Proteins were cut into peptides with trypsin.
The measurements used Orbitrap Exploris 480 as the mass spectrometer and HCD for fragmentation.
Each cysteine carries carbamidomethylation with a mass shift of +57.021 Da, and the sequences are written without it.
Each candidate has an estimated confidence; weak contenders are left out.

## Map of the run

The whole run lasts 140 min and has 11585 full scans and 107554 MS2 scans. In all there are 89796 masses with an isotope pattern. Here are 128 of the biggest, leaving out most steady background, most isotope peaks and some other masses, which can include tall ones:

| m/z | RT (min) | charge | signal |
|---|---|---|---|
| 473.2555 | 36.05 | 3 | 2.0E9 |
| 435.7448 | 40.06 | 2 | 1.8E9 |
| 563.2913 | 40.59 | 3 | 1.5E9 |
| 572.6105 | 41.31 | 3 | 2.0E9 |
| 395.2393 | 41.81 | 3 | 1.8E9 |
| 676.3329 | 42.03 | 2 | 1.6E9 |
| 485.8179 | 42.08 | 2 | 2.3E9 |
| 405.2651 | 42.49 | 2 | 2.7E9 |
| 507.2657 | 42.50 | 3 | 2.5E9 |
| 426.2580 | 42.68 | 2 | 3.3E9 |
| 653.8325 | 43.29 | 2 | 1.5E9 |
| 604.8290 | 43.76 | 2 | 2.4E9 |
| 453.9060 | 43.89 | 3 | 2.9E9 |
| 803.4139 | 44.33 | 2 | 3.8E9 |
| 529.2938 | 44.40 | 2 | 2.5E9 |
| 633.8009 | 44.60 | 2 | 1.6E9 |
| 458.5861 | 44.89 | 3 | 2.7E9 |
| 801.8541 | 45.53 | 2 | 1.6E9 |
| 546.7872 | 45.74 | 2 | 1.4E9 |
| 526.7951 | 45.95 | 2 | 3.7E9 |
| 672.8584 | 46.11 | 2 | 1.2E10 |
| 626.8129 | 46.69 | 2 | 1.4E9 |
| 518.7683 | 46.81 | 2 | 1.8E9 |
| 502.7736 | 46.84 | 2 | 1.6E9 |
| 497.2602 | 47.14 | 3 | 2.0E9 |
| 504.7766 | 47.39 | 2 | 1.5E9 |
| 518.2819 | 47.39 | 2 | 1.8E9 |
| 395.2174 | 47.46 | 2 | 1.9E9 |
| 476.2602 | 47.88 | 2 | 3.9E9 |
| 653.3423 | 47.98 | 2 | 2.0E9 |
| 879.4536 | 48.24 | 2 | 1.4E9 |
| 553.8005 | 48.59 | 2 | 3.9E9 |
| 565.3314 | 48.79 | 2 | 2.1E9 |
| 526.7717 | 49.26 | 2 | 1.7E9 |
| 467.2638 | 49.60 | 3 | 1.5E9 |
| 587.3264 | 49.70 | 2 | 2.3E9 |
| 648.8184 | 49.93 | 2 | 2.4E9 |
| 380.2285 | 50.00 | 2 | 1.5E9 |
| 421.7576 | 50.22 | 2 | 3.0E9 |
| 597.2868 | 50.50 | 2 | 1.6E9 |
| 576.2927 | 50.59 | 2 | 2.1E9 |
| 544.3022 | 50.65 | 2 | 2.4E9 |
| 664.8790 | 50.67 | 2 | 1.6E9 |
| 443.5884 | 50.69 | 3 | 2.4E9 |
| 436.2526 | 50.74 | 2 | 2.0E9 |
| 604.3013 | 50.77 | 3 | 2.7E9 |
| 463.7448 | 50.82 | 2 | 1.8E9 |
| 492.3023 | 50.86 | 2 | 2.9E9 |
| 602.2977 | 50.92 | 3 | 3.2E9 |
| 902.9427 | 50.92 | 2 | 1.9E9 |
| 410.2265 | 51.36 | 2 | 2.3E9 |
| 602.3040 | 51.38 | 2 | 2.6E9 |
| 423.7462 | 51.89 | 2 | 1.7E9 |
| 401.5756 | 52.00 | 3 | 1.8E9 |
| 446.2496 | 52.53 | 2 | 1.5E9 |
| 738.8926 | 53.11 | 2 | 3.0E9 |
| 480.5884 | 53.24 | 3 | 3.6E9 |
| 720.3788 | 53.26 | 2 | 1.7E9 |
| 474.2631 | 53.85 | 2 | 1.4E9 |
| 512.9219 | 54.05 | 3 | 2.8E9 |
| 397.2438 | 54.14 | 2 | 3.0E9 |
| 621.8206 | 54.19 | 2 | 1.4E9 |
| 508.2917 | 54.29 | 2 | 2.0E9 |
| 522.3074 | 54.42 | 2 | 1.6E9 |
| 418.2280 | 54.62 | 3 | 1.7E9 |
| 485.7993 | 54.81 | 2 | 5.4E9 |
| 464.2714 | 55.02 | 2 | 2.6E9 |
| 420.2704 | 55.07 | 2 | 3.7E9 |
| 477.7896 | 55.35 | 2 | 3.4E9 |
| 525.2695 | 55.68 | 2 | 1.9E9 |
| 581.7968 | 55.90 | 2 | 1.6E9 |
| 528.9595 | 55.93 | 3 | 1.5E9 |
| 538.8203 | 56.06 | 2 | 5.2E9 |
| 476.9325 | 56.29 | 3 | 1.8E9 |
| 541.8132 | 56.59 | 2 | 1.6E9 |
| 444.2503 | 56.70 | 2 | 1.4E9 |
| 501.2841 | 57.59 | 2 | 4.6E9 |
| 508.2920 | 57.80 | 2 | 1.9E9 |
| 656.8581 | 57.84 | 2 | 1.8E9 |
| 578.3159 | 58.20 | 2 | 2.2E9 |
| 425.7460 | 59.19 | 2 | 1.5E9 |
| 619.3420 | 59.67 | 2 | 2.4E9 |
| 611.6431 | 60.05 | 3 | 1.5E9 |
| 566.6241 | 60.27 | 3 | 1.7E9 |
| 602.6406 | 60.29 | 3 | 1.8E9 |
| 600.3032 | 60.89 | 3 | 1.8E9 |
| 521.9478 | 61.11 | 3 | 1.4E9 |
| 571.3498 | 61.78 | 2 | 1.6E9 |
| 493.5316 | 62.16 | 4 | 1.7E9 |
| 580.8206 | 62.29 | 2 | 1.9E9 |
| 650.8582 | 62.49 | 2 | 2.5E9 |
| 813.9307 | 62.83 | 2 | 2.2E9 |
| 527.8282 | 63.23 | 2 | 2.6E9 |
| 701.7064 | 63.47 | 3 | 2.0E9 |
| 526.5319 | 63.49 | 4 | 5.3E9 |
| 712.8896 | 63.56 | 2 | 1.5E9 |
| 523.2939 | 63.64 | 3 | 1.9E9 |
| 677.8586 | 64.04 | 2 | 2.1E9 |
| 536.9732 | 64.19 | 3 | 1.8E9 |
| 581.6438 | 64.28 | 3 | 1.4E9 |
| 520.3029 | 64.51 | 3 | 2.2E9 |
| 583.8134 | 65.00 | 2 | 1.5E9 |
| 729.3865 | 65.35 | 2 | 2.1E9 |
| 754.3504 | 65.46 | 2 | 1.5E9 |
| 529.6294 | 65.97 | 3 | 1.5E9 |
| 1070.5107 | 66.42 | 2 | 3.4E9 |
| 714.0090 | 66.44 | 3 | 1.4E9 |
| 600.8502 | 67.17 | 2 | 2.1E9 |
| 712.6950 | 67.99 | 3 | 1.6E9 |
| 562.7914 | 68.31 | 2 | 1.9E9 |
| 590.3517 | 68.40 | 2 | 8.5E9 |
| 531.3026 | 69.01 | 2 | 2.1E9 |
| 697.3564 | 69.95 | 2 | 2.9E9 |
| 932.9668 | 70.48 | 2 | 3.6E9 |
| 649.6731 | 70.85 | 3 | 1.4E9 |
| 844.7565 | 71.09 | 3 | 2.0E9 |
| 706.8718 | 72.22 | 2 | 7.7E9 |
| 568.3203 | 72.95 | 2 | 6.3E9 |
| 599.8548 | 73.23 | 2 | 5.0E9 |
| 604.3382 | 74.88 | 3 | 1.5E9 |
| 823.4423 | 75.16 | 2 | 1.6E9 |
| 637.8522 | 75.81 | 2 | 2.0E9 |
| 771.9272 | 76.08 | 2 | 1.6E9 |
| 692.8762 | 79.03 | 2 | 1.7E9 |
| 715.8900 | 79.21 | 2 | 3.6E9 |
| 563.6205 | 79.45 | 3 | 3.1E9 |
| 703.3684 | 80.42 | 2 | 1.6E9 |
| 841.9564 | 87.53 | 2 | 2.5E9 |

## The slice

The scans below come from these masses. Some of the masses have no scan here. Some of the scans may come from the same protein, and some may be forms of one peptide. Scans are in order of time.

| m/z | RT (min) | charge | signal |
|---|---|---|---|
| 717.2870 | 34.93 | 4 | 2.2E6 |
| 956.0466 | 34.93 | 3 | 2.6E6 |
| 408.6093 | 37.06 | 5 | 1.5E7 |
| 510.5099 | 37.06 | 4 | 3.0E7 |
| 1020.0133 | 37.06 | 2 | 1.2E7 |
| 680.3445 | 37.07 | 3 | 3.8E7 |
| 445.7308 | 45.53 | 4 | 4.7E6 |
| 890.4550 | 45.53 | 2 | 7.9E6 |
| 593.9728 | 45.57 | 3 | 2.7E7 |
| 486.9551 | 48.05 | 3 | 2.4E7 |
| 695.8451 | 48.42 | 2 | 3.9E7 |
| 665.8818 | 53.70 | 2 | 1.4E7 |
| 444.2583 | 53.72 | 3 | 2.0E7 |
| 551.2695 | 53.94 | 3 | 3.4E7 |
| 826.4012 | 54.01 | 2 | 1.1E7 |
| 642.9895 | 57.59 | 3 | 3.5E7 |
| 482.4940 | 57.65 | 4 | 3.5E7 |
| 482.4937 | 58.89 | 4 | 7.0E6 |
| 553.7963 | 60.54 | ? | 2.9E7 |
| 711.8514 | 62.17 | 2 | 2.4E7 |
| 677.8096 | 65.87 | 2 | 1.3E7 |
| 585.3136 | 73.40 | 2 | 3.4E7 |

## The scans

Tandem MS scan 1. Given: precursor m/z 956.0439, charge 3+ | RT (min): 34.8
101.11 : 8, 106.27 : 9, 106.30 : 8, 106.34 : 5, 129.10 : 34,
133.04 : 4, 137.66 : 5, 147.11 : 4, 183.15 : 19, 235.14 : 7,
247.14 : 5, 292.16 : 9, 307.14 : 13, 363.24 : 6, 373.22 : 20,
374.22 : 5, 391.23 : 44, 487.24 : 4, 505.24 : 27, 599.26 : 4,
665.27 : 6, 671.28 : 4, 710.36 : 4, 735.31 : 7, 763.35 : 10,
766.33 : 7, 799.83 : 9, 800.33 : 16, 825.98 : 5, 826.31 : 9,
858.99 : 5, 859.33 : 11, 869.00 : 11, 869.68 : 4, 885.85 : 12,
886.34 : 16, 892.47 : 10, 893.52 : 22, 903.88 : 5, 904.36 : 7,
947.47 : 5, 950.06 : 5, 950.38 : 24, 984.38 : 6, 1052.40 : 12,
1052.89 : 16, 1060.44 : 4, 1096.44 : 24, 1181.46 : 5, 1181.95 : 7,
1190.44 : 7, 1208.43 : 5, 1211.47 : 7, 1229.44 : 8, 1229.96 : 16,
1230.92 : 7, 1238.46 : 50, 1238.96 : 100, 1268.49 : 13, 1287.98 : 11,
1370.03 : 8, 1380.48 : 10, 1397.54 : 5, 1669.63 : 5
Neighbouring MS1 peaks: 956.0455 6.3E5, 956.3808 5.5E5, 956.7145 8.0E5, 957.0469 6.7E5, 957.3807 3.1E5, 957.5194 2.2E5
Explained peaks: 101.11 is a1 | 129.10 is y1-H2O | 133.04 is immonium C(cam) | 147.11 is y1 | 292.16 is b2 | 307.14 is y2 | 363.24 is a3 | 373.22 is b3-H2O | 391.23 is b3 | 487.24 is y4-H2O | 505.24 is y4 | 599.26 is b9(2+) | 665.27 is y5 | 671.28 is b11(2+) | 735.31 is b13(2+) | 763.35 is b6 | 766.33 is y6 | 799.83 is b14(2+) | 800.33 is b14(2+) isotope | 825.98 is y23(3+) | 826.31 is y17-H2O(2+) | 858.99 is y24(3+) | 859.33 is y24(3+) isotope | 885.85 is b16(2+) | 950.06 is precursor-H2O(3+) | 950.38 is precursor-NH3(3+) | 1052.40 is y20(2+) | 1060.44 is b8 | 1096.44 is y10 | 1181.46 is b22(2+) | 1211.47 is y11 | 1229.44 is y23-H2O(2+) | 1229.96 is b23(2+) | 1238.46 is y23(2+) | 1238.96 is y23(2+) isotope | 1268.49 is y12 | 1287.98 is y24(2+) | 1397.54 is y13 | 1669.63 is y17
Proposed peptide: KYVPCDHCHGSGAEGDGGSETCPTCK (firm)

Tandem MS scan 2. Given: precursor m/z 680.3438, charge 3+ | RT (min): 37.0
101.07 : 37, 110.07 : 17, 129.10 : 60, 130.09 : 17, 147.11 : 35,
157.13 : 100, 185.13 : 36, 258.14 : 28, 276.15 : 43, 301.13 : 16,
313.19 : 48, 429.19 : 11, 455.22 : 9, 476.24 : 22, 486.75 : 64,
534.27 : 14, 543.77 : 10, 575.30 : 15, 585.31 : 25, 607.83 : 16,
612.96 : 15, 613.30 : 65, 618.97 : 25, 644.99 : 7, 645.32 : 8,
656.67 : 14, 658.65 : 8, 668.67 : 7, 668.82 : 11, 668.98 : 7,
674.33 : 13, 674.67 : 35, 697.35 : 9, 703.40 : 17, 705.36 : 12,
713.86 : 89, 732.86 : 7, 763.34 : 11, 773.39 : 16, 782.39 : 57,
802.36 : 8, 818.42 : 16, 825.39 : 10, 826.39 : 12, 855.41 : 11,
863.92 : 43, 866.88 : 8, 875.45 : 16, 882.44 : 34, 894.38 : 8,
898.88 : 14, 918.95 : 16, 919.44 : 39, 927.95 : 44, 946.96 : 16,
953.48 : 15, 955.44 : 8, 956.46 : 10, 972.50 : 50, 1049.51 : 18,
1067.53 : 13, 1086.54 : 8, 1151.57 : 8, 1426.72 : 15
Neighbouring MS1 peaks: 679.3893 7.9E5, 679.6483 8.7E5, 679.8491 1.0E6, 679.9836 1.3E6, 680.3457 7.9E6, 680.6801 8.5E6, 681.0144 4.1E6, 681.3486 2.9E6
Explained peaks: 101.07 is immonium Q | 110.07 is immonium H | 129.10 is y1-H2O | 130.09 is y1-NH3 | 147.11 is y1 | 157.13 is a2 | 185.13 is b2 | 258.14 is y2-H2O | 276.15 is y2 | 301.13 is internal YH | 313.19 is b3 | 429.19 is internal QYH | 455.22 is internal PDKN | 486.75 is y9(2+) | 534.27 is b9(2+) | 543.77 is y10(2+) | 575.30 is y5 | 585.31 is a5 | 607.83 is y11(2+) | 613.30 is b5 | 618.97 is y16(3+) | 656.67 is y17(3+) | 674.33 is precursor-H2O(3+) | 674.67 is precursor-NH3(3+) | 703.40 is y6 | 713.86 is y13(2+) | 732.86 is b13(2+) | 773.39 is b14-H2O(2+) | 782.39 is b14(2+) | 818.42 is y7 | 825.39 is b7 | 855.41 is y15-NH3(2+) | 863.92 is y15(2+) | 875.45 is y8 | 882.44 is b16(2+) | 918.95 is y16-H2O(2+) | 919.44 is y16-NH3(2+) | 927.95 is y16(2+) | 946.96 is b17(2+) | 953.48 is b8 | 972.50 is y9 | 1049.51 is b9-H2O | 1067.53 is b9 | 1086.54 is y10 | 1426.72 is y13
Proposed peptide: AIQYHPDKNPGDKVAEEK (firm)

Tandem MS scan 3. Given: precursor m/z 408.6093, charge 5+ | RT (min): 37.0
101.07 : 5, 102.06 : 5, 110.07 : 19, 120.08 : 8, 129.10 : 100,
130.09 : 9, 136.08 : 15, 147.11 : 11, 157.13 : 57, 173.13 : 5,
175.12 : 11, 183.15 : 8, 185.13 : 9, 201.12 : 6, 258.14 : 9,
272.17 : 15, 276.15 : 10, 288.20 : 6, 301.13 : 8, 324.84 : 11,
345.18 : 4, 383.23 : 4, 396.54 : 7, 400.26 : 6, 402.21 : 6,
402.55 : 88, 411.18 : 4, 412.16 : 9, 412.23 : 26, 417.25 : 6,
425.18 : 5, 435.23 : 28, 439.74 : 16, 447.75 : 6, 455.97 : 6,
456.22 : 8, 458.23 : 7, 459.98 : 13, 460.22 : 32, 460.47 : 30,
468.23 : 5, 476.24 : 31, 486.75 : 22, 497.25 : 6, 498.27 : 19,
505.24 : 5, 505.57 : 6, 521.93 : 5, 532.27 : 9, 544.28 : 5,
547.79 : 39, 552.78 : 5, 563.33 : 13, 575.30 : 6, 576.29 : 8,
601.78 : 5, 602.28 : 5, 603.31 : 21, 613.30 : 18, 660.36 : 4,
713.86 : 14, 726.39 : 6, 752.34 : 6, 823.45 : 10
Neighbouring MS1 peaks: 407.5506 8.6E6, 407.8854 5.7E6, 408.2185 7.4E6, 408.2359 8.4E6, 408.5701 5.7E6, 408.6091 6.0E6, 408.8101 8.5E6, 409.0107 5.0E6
Same neutral mass as scan 2, at another charge and at about the same time. Shared peaks include that scan's b2, y1, y2, y5, y9(2+) and y13(2+).
Explained peaks: 101.07 is immonium Q | 102.06 is immonium E | 110.07 is immonium H | 129.10 is y1-H2O | 130.09 is y1-NH3 | 136.08 is immonium Y | 147.11 is y1 | 157.13 is a2 | 185.13 is b2 | 258.14 is y2-H2O | 276.15 is y2 | 324.84 is y9(3+) | 458.23 is y4-H2O | 476.24 is y4 | 486.75 is y9(2+) | 521.93 is b14(3+) | 575.30 is y5 | 576.29 is y15(3+) | 713.86 is y13(2+)
Proposed peptide: AIQYHPDKNPGDKVAEEK (good)
Apparently also in the isolation window: KVTAPYKYPR [z=3] - 175.12 is y1 | 272.17 is y2 | 400.26 is b4 | 435.23 is y3 | 563.33 is y4 | 726.39 is y5 | 823.45 is y6

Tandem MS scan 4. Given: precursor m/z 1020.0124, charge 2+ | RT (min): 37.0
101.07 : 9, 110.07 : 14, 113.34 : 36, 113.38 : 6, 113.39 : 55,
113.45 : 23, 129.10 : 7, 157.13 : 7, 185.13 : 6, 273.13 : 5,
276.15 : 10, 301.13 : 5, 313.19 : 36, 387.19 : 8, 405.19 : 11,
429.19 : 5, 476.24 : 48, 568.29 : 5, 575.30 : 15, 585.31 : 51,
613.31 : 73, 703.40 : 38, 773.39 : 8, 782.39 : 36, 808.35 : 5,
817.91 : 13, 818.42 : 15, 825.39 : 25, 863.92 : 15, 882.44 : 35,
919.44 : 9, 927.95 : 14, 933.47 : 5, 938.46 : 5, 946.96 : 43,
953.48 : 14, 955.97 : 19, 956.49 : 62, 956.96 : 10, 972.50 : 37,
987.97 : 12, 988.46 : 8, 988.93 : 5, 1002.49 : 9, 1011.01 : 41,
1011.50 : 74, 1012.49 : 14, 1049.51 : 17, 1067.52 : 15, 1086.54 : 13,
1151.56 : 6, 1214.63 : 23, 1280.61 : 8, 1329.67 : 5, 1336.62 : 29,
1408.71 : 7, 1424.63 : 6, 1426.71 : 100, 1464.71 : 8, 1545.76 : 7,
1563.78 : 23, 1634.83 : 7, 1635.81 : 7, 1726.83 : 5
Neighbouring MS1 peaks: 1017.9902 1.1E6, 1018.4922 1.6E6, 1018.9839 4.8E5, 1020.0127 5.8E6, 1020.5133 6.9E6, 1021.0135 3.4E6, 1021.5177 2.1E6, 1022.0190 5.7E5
The same neutral mass as scan 3, at another charge and at about the same time. Shared peaks include scan 3's b2, y2, y4 and y5.
Explained peaks: 101.07 is immonium Q | 110.07 is immonium H | 129.10 is y1-H2O | 157.13 is a2 | 185.13 is b2 | 273.13 is internal YH-CO | 276.15 is y2 | 301.13 is internal YH | 313.19 is b3 | 387.19 is y3-H2O | 405.19 is y3 | 429.19 is internal QYH | 476.24 is y4 | 575.30 is y5 | 585.31 is a5 | 613.31 is b5 | 703.40 is y6 | 773.39 is b14-H2O(2+) | 782.39 is b14(2+) | 817.91 is b15(2+) | 818.42 is y7 | 825.39 is b7 | 863.92 is y15(2+) | 882.44 is b16(2+) | 919.44 is y16-NH3(2+) | 927.95 is y16(2+) | 946.96 is b17(2+) | 953.48 is b8 | 972.50 is y9 | 1011.01 is precursor-H2O(2+) | 1011.50 is precursor-NH3(2+) | 1049.51 is b9-H2O | 1067.52 is b9 | 1086.54 is y10 | 1214.63 is y11 | 1329.67 is y12 | 1336.62 is b12 | 1408.71 is y13-H2O | 1426.71 is y13 | 1464.71 is b13 | 1545.76 is b14-H2O | 1563.78 is b14 | 1634.83 is b15 | 1726.83 is y15
Proposed peptide: AIQYHPDKNPGDKVAEEK (firm)

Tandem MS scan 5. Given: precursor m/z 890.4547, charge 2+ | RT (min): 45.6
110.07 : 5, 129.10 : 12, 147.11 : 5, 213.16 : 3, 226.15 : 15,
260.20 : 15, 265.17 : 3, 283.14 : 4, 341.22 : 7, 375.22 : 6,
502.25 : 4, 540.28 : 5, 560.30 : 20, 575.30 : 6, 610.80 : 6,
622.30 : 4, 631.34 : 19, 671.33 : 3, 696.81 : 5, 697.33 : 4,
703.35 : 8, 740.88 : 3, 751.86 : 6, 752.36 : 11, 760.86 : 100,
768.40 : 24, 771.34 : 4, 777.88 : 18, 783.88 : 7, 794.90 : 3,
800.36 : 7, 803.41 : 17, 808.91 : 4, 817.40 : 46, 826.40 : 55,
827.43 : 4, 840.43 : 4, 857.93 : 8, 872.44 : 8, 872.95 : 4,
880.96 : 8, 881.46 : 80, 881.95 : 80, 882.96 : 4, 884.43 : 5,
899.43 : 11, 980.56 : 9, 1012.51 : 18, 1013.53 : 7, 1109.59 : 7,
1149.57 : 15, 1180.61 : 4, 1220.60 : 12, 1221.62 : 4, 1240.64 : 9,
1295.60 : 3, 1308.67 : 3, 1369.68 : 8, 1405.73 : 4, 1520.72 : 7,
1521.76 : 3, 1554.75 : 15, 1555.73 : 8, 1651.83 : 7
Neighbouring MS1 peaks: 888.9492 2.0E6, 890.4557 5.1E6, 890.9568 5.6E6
Explained peaks: 110.07 is immonium H | 129.10 is y1-H2O | 147.11 is y1 | 213.16 is internal VI | 226.15 is b2 | 260.20 is y2 | 265.17 is b3-H2O | 283.14 is internal PGQ | 375.22 is y3 | 540.28 is b5 | 560.30 is y5 | 575.30 is b10(2+) | 610.80 is b11(2+) | 631.34 is y6 | 671.33 is b6 | 703.35 is b13(2+) | 751.86 is b14-H2O(2+) | 752.36 is b14-NH3(2+) | 760.86 is b14(2+) | 768.40 is y7 | 777.88 is y14(2+) | 800.36 is b7 | 808.91 is b15-NH3(2+) | 817.40 is b15(2+) | 826.40 is y15(2+) | 881.46 is precursor-H2O(2+) | 881.95 is precursor-NH3(2+) | 899.43 is b8 | 980.56 is y9 | 1012.51 is b9 | 1109.59 is y10 | 1149.57 is b10 | 1220.60 is b11 | 1240.64 is y11 | 1369.68 is y12 | 1520.72 is b14 | 1554.75 is y14 | 1651.83 is y15
Proposed peptide: KPGQEMEVIHAGQDIK (firm)

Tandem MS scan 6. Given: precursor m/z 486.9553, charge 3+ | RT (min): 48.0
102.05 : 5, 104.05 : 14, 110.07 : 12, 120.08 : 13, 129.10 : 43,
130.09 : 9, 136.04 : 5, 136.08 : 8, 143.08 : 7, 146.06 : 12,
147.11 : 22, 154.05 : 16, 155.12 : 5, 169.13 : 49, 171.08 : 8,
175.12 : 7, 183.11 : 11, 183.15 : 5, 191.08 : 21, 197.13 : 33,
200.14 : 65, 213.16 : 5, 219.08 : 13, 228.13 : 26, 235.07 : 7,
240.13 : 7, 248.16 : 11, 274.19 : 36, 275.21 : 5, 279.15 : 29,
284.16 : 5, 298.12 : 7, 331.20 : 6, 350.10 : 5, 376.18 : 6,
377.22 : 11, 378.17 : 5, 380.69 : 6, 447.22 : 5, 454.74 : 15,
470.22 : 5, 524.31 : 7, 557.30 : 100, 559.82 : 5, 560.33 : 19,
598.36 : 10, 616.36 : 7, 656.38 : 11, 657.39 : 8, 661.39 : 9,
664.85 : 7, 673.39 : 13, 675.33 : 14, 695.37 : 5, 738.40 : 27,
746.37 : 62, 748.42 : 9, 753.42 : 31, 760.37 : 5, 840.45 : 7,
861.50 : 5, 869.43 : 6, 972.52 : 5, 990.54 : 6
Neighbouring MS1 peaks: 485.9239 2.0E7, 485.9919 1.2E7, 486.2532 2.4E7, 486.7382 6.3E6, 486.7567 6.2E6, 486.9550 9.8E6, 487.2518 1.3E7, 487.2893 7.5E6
Explained peaks: 102.05 is immonium E | 129.10 is y1-H2O | 130.09 is y1-NH3 | 147.11 is y1 | 200.14 is a2 | 228.13 is b2 | 275.21 is y2 | 331.20 is y6(2+) | 559.82 is y10(2+) | 560.33 is y5 | 598.36 is b5 | 616.36 is y11(2+) | 661.39 is y6 | 673.39 is y12(2+) | 748.42 is y7 | 861.50 is y8 | 972.52 is y9-H2O | 990.54 is y9
Proposed peptide: LNLKEISTGVEKK (firm)

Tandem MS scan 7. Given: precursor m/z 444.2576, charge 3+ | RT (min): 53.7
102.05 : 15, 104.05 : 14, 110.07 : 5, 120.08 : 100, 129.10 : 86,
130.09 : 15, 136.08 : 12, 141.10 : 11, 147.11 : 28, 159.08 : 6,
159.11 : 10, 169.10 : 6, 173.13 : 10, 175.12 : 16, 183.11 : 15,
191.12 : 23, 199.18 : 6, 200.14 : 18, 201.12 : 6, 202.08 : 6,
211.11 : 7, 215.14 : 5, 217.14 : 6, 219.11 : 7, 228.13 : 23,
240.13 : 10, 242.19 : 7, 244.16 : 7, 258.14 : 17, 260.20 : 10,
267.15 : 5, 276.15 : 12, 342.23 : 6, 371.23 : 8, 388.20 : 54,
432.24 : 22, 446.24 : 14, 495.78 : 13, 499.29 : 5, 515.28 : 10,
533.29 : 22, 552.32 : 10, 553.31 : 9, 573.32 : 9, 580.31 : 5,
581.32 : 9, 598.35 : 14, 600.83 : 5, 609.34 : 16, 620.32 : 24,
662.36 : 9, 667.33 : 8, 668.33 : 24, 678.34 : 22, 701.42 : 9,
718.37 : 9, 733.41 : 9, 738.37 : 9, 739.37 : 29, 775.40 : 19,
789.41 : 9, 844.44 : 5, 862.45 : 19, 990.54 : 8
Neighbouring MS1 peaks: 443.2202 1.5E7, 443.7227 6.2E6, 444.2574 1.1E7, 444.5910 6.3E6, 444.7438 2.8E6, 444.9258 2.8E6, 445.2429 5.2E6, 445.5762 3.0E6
Against scan 6, this peptide measures about 128.09 Da lighter. Recurring here: scan 6's b2, b5 and y1. Shifted by that mass, divided by the ion's charge: scan 6's y5 to 432.24 (y4 here), y6 to 533.29 (y5 here), y6(2+) to 267.15 (y5(2+) here), y7 to 620.32 (y6 here), y8 to 733.41 (y7 here).
Explained peaks: 102.05 is immonium E | 129.10 is y1-H2O | 130.09 is y1-NH3 | 147.11 is y1 | 200.14 is a2 | 211.11 is b2-NH3 | 228.13 is b2 | 258.14 is y2-H2O | 267.15 is y5(2+) | 276.15 is y2 | 371.23 is internal LKE | 432.24 is y4 | 495.78 is y9(2+) | 515.28 is y5-H2O | 533.29 is y5 | 552.32 is y10(2+) | 581.32 is b5-NH3 | 598.35 is b5 | 600.83 is y11-NH3(2+) | 609.34 is y11(2+) | 620.32 is y6 | 733.41 is y7 | 844.44 is y8-H2O | 862.45 is y8 | 990.54 is y9
Proposed peptide: LNLKEISTGVEK (firm)

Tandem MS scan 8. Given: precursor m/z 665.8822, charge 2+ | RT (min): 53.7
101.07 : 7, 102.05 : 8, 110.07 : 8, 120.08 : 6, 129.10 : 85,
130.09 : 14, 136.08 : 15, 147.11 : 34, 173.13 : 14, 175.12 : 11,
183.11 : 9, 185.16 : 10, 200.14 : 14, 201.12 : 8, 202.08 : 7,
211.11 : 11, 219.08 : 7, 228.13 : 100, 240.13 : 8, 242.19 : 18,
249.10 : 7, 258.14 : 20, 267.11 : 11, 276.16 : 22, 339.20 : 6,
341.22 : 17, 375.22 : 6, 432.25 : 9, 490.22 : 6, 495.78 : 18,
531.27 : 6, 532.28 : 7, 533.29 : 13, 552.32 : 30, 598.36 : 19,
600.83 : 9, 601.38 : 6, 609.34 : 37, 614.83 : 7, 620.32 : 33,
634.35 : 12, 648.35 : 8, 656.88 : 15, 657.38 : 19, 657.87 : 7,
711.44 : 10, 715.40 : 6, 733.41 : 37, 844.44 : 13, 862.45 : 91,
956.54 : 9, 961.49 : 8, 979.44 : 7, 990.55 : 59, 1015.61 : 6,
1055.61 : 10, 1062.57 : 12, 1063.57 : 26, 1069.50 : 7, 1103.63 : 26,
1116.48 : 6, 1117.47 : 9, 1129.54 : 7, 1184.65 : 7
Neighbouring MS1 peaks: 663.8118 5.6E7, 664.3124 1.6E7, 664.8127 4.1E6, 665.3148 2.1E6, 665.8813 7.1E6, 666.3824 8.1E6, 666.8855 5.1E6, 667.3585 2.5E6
The same neutral mass as scan 7, in a different charge state and at about the same time. The peaks in common include scan 7's y5, y6, y7, y8, y9, y9(2+), y10(2+) and y11(2+).
Explained peaks: 102.05 is immonium E | 129.10 is y1-H2O | 130.09 is y1-NH3 | 147.11 is y1 | 173.13 is internal IS-CO | 183.11 is internal IS-H2O | 200.14 is a2 | 201.12 is internal IS | 211.11 is b2-NH3 | 228.13 is b2 | 242.19 is internal LK | 258.14 is y2-H2O | 276.16 is y2 | 341.22 is b3 | 375.22 is y3 | 432.25 is y4 | 495.78 is y9(2+) | 533.29 is y5 | 552.32 is y10(2+) | 598.36 is b5 | 600.83 is y11-NH3(2+) | 609.34 is y11(2+) | 620.32 is y6 | 656.88 is precursor-H2O(2+) | 657.38 is precursor-NH3(2+) | 711.44 is b6 | 715.40 is y7-H2O | 733.41 is y7 | 844.44 is y8-H2O | 862.45 is y8 | 956.54 is b9 | 990.55 is y9 | 1055.61 is b10 | 1103.63 is y10 | 1184.65 is b11
Proposed peptide: LNLKEISTGVEK (firm)

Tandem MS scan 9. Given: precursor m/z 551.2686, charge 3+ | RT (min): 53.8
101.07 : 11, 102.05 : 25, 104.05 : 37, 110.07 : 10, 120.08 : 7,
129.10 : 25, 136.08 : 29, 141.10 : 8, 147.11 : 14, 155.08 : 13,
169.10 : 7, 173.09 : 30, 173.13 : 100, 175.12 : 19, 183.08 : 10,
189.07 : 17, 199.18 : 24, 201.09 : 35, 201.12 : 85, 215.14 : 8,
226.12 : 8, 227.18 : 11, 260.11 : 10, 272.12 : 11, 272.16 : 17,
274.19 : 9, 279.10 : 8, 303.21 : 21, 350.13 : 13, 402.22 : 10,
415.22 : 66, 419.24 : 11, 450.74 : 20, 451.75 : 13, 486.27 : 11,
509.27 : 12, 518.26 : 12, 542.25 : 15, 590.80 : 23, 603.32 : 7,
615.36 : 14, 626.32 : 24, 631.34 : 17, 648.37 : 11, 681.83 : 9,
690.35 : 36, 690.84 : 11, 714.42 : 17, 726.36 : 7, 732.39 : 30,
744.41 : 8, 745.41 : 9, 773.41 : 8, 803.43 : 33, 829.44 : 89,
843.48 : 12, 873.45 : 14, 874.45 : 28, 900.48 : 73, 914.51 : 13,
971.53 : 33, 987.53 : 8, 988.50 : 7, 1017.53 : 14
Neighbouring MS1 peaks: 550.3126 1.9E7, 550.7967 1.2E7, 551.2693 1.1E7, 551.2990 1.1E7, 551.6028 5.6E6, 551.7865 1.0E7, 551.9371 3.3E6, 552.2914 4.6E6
Explained peaks: 102.05 is a1 | 136.08 is immonium Y | 173.09 is a2 | 175.12 is y1 | 183.08 is b2-H2O | 201.09 is b2 | 272.12 is b3 | 303.21 is y2 | 350.13 is internal AYD | 402.22 is y7(2+) | 451.75 is y8(2+) | 509.27 is y9(2+) | 590.80 is y10(2+) | 603.32 is y5 | 626.32 is y11(2+) | 681.83 is y12-H2O(2+) | 690.35 is y6 | 690.84 is y12(2+) | 726.36 is y13(2+) | 803.43 is y7 | 1017.53 is y9
Proposed peptide: EAAEAYDVLSNADKR (firm)
Apparently also in the isolation window: TVAPTLDEVR [z=2] - 201.12 is b2 | 272.16 is b3 | 274.19 is y2 | 518.26 is y4 | 631.34 is y5 | 732.39 is y6 | 829.44 is y7 | 900.48 is y8

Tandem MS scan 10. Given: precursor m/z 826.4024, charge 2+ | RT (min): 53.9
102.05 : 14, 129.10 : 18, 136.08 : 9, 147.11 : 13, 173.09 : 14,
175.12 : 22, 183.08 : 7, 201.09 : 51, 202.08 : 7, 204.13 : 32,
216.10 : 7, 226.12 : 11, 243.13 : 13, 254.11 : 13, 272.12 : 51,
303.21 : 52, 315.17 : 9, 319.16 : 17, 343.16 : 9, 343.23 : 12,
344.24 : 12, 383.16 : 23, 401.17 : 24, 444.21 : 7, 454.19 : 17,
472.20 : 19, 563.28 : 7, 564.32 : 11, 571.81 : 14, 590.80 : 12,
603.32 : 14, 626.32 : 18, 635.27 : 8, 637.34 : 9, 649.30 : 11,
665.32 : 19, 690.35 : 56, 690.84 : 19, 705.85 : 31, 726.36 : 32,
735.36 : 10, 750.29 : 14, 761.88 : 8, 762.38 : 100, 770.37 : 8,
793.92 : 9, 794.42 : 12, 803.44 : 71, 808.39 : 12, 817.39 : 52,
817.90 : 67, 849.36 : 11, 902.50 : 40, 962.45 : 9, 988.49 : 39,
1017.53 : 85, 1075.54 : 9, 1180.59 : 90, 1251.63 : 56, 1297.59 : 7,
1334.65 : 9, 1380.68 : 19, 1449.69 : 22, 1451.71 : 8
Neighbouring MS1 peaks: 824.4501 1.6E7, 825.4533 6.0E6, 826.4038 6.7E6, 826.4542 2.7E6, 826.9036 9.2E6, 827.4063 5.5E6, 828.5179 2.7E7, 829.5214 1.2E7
Same neutral mass as scan 9, at another charge and at about the same time. Shared peaks include scan 9's y5, y6, y7, y9, y10(2+), y11(2+), y12(2+) and y13(2+).
Explained peaks: 102.05 is a1 | 136.08 is immonium Y | 173.09 is a2 | 175.12 is y1 | 183.08 is b2-H2O | 201.09 is b2 | 202.08 is internal SN | 254.11 is b3-H2O | 272.12 is b3 | 303.21 is y2 | 315.17 is internal LSN | 343.16 is internal AAEA | 383.16 is b4-H2O | 401.17 is b4 | 444.21 is a5 | 454.19 is b5-H2O | 472.20 is b5 | 590.80 is y10(2+) | 603.32 is y5 | 626.32 is y11(2+) | 635.27 is b6 | 690.35 is y6 | 690.84 is y12(2+) | 726.36 is y13(2+) | 750.29 is b7 | 803.44 is y7 | 817.39 is precursor-H2O(2+) | 817.90 is precursor-H2O(2+) isotope | 849.36 is b8 | 902.50 is y8 | 962.45 is b9 | 1017.53 is y9 | 1180.59 is y10 | 1251.63 is y11 | 1380.68 is y12 | 1451.71 is y13
Proposed peptide: EAAEAYDVLSNADKR (firm)

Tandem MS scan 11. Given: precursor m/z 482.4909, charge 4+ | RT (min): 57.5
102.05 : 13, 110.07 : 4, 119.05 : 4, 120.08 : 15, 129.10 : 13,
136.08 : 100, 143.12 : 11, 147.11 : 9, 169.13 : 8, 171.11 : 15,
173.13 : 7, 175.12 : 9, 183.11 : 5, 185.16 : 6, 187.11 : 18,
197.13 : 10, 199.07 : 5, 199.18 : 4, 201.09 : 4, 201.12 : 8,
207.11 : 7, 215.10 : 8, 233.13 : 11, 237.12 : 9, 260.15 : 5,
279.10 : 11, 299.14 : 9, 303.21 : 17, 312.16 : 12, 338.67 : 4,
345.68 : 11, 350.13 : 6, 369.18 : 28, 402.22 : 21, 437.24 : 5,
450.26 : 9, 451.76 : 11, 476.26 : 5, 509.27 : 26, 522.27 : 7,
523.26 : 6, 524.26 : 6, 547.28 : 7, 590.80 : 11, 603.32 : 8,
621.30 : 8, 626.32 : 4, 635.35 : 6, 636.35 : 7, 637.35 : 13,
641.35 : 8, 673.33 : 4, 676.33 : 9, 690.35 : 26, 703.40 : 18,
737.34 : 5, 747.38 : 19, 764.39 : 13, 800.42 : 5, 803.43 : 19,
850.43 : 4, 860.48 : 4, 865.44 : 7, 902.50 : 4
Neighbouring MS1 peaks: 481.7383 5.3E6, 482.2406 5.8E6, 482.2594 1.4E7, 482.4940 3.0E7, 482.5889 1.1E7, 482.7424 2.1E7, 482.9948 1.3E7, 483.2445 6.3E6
Relative to scan 10, the neutral mass is about 275.14 Da heavier. The peaks in common include that scan's y1, y2, y5, y6, y7, y8, y10(2+) and y11(2+).
Explained peaks: 102.05 is immonium E | 120.08 is immonium F | 136.08 is immonium Y | 175.12 is y1 | 187.11 is internal DV-CO | 201.09 is internal EA | 215.10 is internal DV | 279.10 is internal YD | 303.21 is y2 | 338.67 is b6(2+) | 345.68 is y6(2+) | 350.13 is internal AYD | 402.22 is y7(2+) | 451.76 is y8(2+) | 509.27 is y9(2+) | 590.80 is y10(2+) | 603.32 is y5 | 626.32 is y11(2+) | 676.33 is b6 | 690.35 is y6 | 803.43 is y7 | 902.50 is y8
Proposed peptide: FKEAAEAYDVLSNADKR (good)
Apparently also in the isolation window: VTELFEAR [z=2] - 201.12 is b2 | 522.27 is y4 | 635.35 is y5 | 764.39 is y6 | 865.44 is y7

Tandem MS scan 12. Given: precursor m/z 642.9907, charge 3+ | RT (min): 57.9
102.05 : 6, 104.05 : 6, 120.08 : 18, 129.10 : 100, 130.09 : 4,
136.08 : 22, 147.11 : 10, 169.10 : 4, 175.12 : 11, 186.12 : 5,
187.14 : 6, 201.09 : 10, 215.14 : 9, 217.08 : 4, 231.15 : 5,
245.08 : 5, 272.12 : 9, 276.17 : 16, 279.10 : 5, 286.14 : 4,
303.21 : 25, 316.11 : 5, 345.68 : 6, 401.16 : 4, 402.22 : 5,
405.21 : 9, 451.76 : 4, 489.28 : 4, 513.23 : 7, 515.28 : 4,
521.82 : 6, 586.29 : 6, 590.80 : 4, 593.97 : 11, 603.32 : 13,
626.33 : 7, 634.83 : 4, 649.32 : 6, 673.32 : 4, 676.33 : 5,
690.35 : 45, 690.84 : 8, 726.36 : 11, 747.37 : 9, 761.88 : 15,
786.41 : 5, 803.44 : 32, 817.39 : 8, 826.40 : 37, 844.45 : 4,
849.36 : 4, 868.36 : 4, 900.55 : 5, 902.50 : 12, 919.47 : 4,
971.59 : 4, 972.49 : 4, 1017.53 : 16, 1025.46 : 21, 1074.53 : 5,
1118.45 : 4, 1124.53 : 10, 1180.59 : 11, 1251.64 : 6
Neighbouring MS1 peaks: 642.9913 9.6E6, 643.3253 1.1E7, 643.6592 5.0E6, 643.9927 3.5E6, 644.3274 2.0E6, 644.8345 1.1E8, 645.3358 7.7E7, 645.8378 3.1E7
Same neutral mass as scan 11, at another charge and at about the same time. Shared peaks include that scan's y5, y6, y6(2+), y7, y7(2+), y8, y8(2+) and y10(2+).
Explained peaks: 102.05 is immonium E | 120.08 is immonium F | 136.08 is immonium Y | 175.12 is y1 | 201.09 is internal EA | 272.12 is internal EAA | 276.17 is b2 | 279.10 is internal YD | 303.21 is y2 | 345.68 is y6(2+) | 401.16 is internal EAAE | 402.22 is y7(2+) | 405.21 is b3 | 451.76 is y8(2+) | 489.28 is y4 | 513.23 is b9(2+) | 586.29 is y5-NH3 | 590.80 is y10(2+) | 593.97 is y16(3+) | 603.32 is y5 | 673.32 is y6-NH3 | 676.33 is b6 | 690.35 is y6 | 690.84 is y12(2+) | 726.36 is y13(2+) | 747.37 is b7 | 761.88 is y14(2+) | 786.41 is y7-NH3 | 803.44 is y7 | 817.39 is y15-H2O(2+) | 826.40 is y15(2+) | 902.50 is y8 | 1017.53 is y9 | 1025.46 is b9 | 1124.53 is b10 | 1180.59 is y10 | 1251.64 is y11
Proposed peptide: FKEAAEAYDVLSNADKR (firm)

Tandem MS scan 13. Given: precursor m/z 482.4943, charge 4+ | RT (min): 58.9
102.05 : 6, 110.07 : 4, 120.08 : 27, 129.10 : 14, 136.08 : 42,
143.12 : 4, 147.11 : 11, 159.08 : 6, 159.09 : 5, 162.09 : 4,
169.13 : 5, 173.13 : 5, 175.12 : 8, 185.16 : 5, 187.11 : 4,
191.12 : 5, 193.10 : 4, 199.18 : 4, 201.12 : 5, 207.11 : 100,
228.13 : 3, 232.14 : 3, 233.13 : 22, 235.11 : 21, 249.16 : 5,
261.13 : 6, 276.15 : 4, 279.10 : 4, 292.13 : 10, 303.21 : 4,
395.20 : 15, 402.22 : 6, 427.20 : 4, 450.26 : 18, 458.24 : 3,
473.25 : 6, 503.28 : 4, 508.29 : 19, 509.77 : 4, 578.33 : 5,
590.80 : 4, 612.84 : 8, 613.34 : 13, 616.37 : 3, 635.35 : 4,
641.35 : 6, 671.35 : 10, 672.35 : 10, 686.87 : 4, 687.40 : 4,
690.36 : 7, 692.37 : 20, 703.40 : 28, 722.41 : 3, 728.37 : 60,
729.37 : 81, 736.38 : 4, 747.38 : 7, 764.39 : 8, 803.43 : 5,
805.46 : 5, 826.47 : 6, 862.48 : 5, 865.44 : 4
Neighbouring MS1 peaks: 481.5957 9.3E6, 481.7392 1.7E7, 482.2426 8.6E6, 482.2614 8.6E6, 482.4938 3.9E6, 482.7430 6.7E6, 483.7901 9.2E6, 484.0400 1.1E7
Same neutral mass as scan 12, in a different charge state. The peaks in common include that scan's b7, y1, y2, y6, y7, y7(2+) and y10(2+).
Explained peaks: 102.05 is immonium E | 120.08 is immonium F | 136.08 is immonium Y | 175.12 is y1 | 303.21 is y2 | 402.22 is y7(2+) | 458.24 is b4-H2O | 590.80 is y10(2+) | 672.35 is y6-H2O | 690.36 is y6 | 747.38 is b7 | 803.43 is y7
Proposed peptide: FKEAAEAYDVLSNADKR (good)
Apparently also in the isolation window: SFGYIYGR [z=2] - 232.14 is y2 | 235.11 is b2 | 292.13 is b3 | 395.20 is y3 | 508.29 is y4 | 671.35 is y5 | 728.37 is y6

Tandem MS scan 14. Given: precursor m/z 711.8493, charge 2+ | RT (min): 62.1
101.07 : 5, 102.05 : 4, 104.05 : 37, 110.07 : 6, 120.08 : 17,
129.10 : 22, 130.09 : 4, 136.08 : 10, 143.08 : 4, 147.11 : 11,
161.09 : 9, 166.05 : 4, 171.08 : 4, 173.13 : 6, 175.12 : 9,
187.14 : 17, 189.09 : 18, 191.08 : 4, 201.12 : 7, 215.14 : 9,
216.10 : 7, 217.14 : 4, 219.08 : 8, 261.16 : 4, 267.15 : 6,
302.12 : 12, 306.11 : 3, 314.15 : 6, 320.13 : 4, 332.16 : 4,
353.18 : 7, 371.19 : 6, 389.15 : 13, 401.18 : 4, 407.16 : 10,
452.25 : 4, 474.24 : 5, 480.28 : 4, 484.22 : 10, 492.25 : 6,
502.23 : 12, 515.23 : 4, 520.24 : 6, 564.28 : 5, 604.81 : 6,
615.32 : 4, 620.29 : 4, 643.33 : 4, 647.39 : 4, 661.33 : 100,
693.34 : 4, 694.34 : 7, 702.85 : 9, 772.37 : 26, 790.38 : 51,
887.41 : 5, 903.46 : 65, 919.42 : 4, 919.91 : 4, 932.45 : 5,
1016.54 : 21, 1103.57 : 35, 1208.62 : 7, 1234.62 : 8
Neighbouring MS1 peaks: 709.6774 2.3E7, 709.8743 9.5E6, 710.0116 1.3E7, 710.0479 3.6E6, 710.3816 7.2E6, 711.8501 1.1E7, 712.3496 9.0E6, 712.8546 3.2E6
Explained peaks: 102.05 is immonium E | 104.05 is immonium M | 129.10 is y1-H2O | 130.09 is y1-NH3 | 147.11 is y1 | 161.09 is a2 | 171.08 is b2-H2O | 173.13 is internal SL-CO | 189.09 is b2 | 191.08 is internal SM-CO | 201.12 is internal SL | 219.08 is internal SM | 302.12 is b3-H2O | 306.11 is internal SMS | 314.15 is internal MSL-H2O | 320.13 is b3 | 332.16 is internal MSL | 389.15 is b4-H2O | 407.16 is b4 | 492.25 is a5 | 502.23 is b5-H2O | 515.23 is internal PGCTV | 520.24 is b5 | 564.28 is y5 | 615.32 is b6-H2O | 643.33 is y6-H2O | 661.33 is y6 | 702.85 is precursor-H2O(2+) | 772.37 is y7-H2O | 790.38 is y7 | 903.46 is y8 | 1016.54 is y9 | 1103.57 is y10 | 1234.62 is y11
Proposed peptide: TSMSLIEPGCTVK (firm)

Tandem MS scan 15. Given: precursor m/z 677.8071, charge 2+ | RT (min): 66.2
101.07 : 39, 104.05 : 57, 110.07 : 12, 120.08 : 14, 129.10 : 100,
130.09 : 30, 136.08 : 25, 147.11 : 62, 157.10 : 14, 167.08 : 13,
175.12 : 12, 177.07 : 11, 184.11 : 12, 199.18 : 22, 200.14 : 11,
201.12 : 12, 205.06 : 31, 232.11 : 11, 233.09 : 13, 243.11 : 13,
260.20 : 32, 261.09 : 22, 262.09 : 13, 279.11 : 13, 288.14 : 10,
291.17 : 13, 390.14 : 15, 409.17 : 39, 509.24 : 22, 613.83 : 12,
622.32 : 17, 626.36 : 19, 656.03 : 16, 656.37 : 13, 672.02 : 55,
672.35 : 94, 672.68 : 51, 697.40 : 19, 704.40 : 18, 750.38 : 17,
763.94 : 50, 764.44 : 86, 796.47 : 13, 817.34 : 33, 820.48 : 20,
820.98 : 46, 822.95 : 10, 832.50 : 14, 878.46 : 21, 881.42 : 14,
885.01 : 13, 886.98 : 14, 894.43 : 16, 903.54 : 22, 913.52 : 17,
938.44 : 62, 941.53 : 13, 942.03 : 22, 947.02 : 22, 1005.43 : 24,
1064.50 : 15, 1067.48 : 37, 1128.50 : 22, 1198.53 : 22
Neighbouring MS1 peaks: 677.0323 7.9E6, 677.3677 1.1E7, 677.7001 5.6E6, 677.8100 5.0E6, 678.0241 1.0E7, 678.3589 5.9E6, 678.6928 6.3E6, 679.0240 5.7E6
Explained peaks: 101.07 is immonium Q | 104.05 is immonium M | 129.10 is a2 | 130.09 is y1-NH3 | 147.11 is y1 | 157.10 is b2 | 288.14 is b3 | 291.17 is y3 | 509.24 is y5 | 622.32 is y6 | 750.38 is y7 | 881.42 is y8 | 938.44 is y9 | 1067.48 is y10 | 1198.53 is y11
Proposed peptide: GVMEGMQLSMSGK (good)

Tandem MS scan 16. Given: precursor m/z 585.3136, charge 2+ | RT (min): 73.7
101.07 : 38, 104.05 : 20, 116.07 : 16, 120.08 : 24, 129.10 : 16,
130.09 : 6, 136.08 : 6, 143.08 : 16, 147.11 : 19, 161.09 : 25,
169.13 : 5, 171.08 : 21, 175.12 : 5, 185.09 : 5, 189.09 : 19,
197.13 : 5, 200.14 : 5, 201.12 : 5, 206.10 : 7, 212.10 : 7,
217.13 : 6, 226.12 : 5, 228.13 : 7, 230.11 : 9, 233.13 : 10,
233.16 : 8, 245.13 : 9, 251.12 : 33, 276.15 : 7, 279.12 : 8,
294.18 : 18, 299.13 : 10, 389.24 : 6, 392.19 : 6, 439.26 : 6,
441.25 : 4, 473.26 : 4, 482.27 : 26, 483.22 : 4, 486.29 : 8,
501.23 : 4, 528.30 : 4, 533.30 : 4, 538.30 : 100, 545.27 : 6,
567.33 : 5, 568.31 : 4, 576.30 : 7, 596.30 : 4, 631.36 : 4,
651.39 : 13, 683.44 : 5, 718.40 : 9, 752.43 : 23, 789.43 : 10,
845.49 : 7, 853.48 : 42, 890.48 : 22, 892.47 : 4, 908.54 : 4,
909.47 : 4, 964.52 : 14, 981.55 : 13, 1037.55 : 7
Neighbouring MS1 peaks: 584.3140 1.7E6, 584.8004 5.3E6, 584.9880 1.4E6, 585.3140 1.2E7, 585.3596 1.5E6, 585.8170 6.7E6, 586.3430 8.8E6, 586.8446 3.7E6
Explained peaks: 101.07 is immonium Q | 120.08 is immonium F | 129.10 is y1-H2O | 130.09 is y1-NH3 | 147.11 is y1 | 161.09 is a2 | 171.08 is b2-H2O | 189.09 is b2 | 212.10 is internal TQ-H2O | 217.13 is internal PF-CO | 230.11 is internal TQ | 245.13 is internal PF | 294.18 is y2 | 299.13 is b3-H2O | 392.19 is internal PFF | 441.25 is y3 | 482.27 is y8-H2O(2+) | 501.23 is b5-H2O | 538.30 is y4 | 576.30 is precursor-H2O(2+) | 651.39 is y5 | 752.43 is y6 | 853.48 is y7 | 964.52 is y8-NH3 | 981.55 is y8
Proposed peptide: STQTTIPFFK (firm)
Apparently also in the isolation window: MFTASELLEK [z=2] - 276.15 is y2 | 279.12 is b2 | 389.24 is y3 | 631.36 is y5 | 718.40 is y6 | 789.43 is y7 | 890.48 is y8 | 1037.55 is y9

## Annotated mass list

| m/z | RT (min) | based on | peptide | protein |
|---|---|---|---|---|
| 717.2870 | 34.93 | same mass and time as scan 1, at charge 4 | KYVPCDHCHGSGAEGDGGSETCPTCK | dnaJ |
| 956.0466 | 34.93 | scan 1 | KYVPCDHCHGSGAEGDGGSETCPTCK | dnaJ |
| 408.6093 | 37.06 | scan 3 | AIQYHPDKNPGDKVAEEK | dnaJ |
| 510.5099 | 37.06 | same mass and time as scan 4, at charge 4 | AIQYHPDKNPGDKVAEEK | dnaJ |
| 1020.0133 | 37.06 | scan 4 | AIQYHPDKNPGDKVAEEK | dnaJ |
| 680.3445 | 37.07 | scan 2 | AIQYHPDKNPGDKVAEEK | dnaJ |
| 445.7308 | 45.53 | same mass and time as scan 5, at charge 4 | KPGQEMEVIHAGQDIK | mraY |
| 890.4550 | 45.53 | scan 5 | KPGQEMEVIHAGQDIK | mraY |
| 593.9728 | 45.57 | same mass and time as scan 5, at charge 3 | KPGQEMEVIHAGQDIK | mraY |
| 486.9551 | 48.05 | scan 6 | LNLKEISTGVEKK | dnaJ |
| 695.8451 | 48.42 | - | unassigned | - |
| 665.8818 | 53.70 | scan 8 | LNLKEISTGVEK | dnaJ |
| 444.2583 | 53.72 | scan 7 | LNLKEISTGVEK | dnaJ |
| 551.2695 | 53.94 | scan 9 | EAAEAYDVLSNADKR | dnaJ |
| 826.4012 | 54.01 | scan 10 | EAAEAYDVLSNADKR | dnaJ |
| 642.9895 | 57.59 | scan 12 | FKEAAEAYDVLSNADKR | dnaJ |
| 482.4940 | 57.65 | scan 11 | FKEAAEAYDVLSNADKR | dnaJ |
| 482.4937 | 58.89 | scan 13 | FKEAAEAYDVLSNADKR | dnaJ |
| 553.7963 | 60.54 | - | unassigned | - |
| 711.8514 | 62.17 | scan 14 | TSMSLIEPGCTVK | a variant or close relative of mraY |
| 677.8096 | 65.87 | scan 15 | GVMEGMQLSMSGK | a variant or close relative of dnaJ |
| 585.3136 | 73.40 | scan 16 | STQTTIPFFK | mraY |

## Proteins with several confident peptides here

- Scans 1, 2, 3, 4, 6, 7, 8, 9, 10, 11, 12, 13 and 15: 7 peptides of Chaperone protein DnaJ (dnaJ, A0A412XUR8, Bacteroides intestinalis) or of its close relatives.
- Scans 5, 14 and 16: 3 peptides of Phospho-N-acetylmuramoyl-pentapeptide-transferase (mraY, A0A415MXL1, Bacteroides intestinalis) or of its close relatives.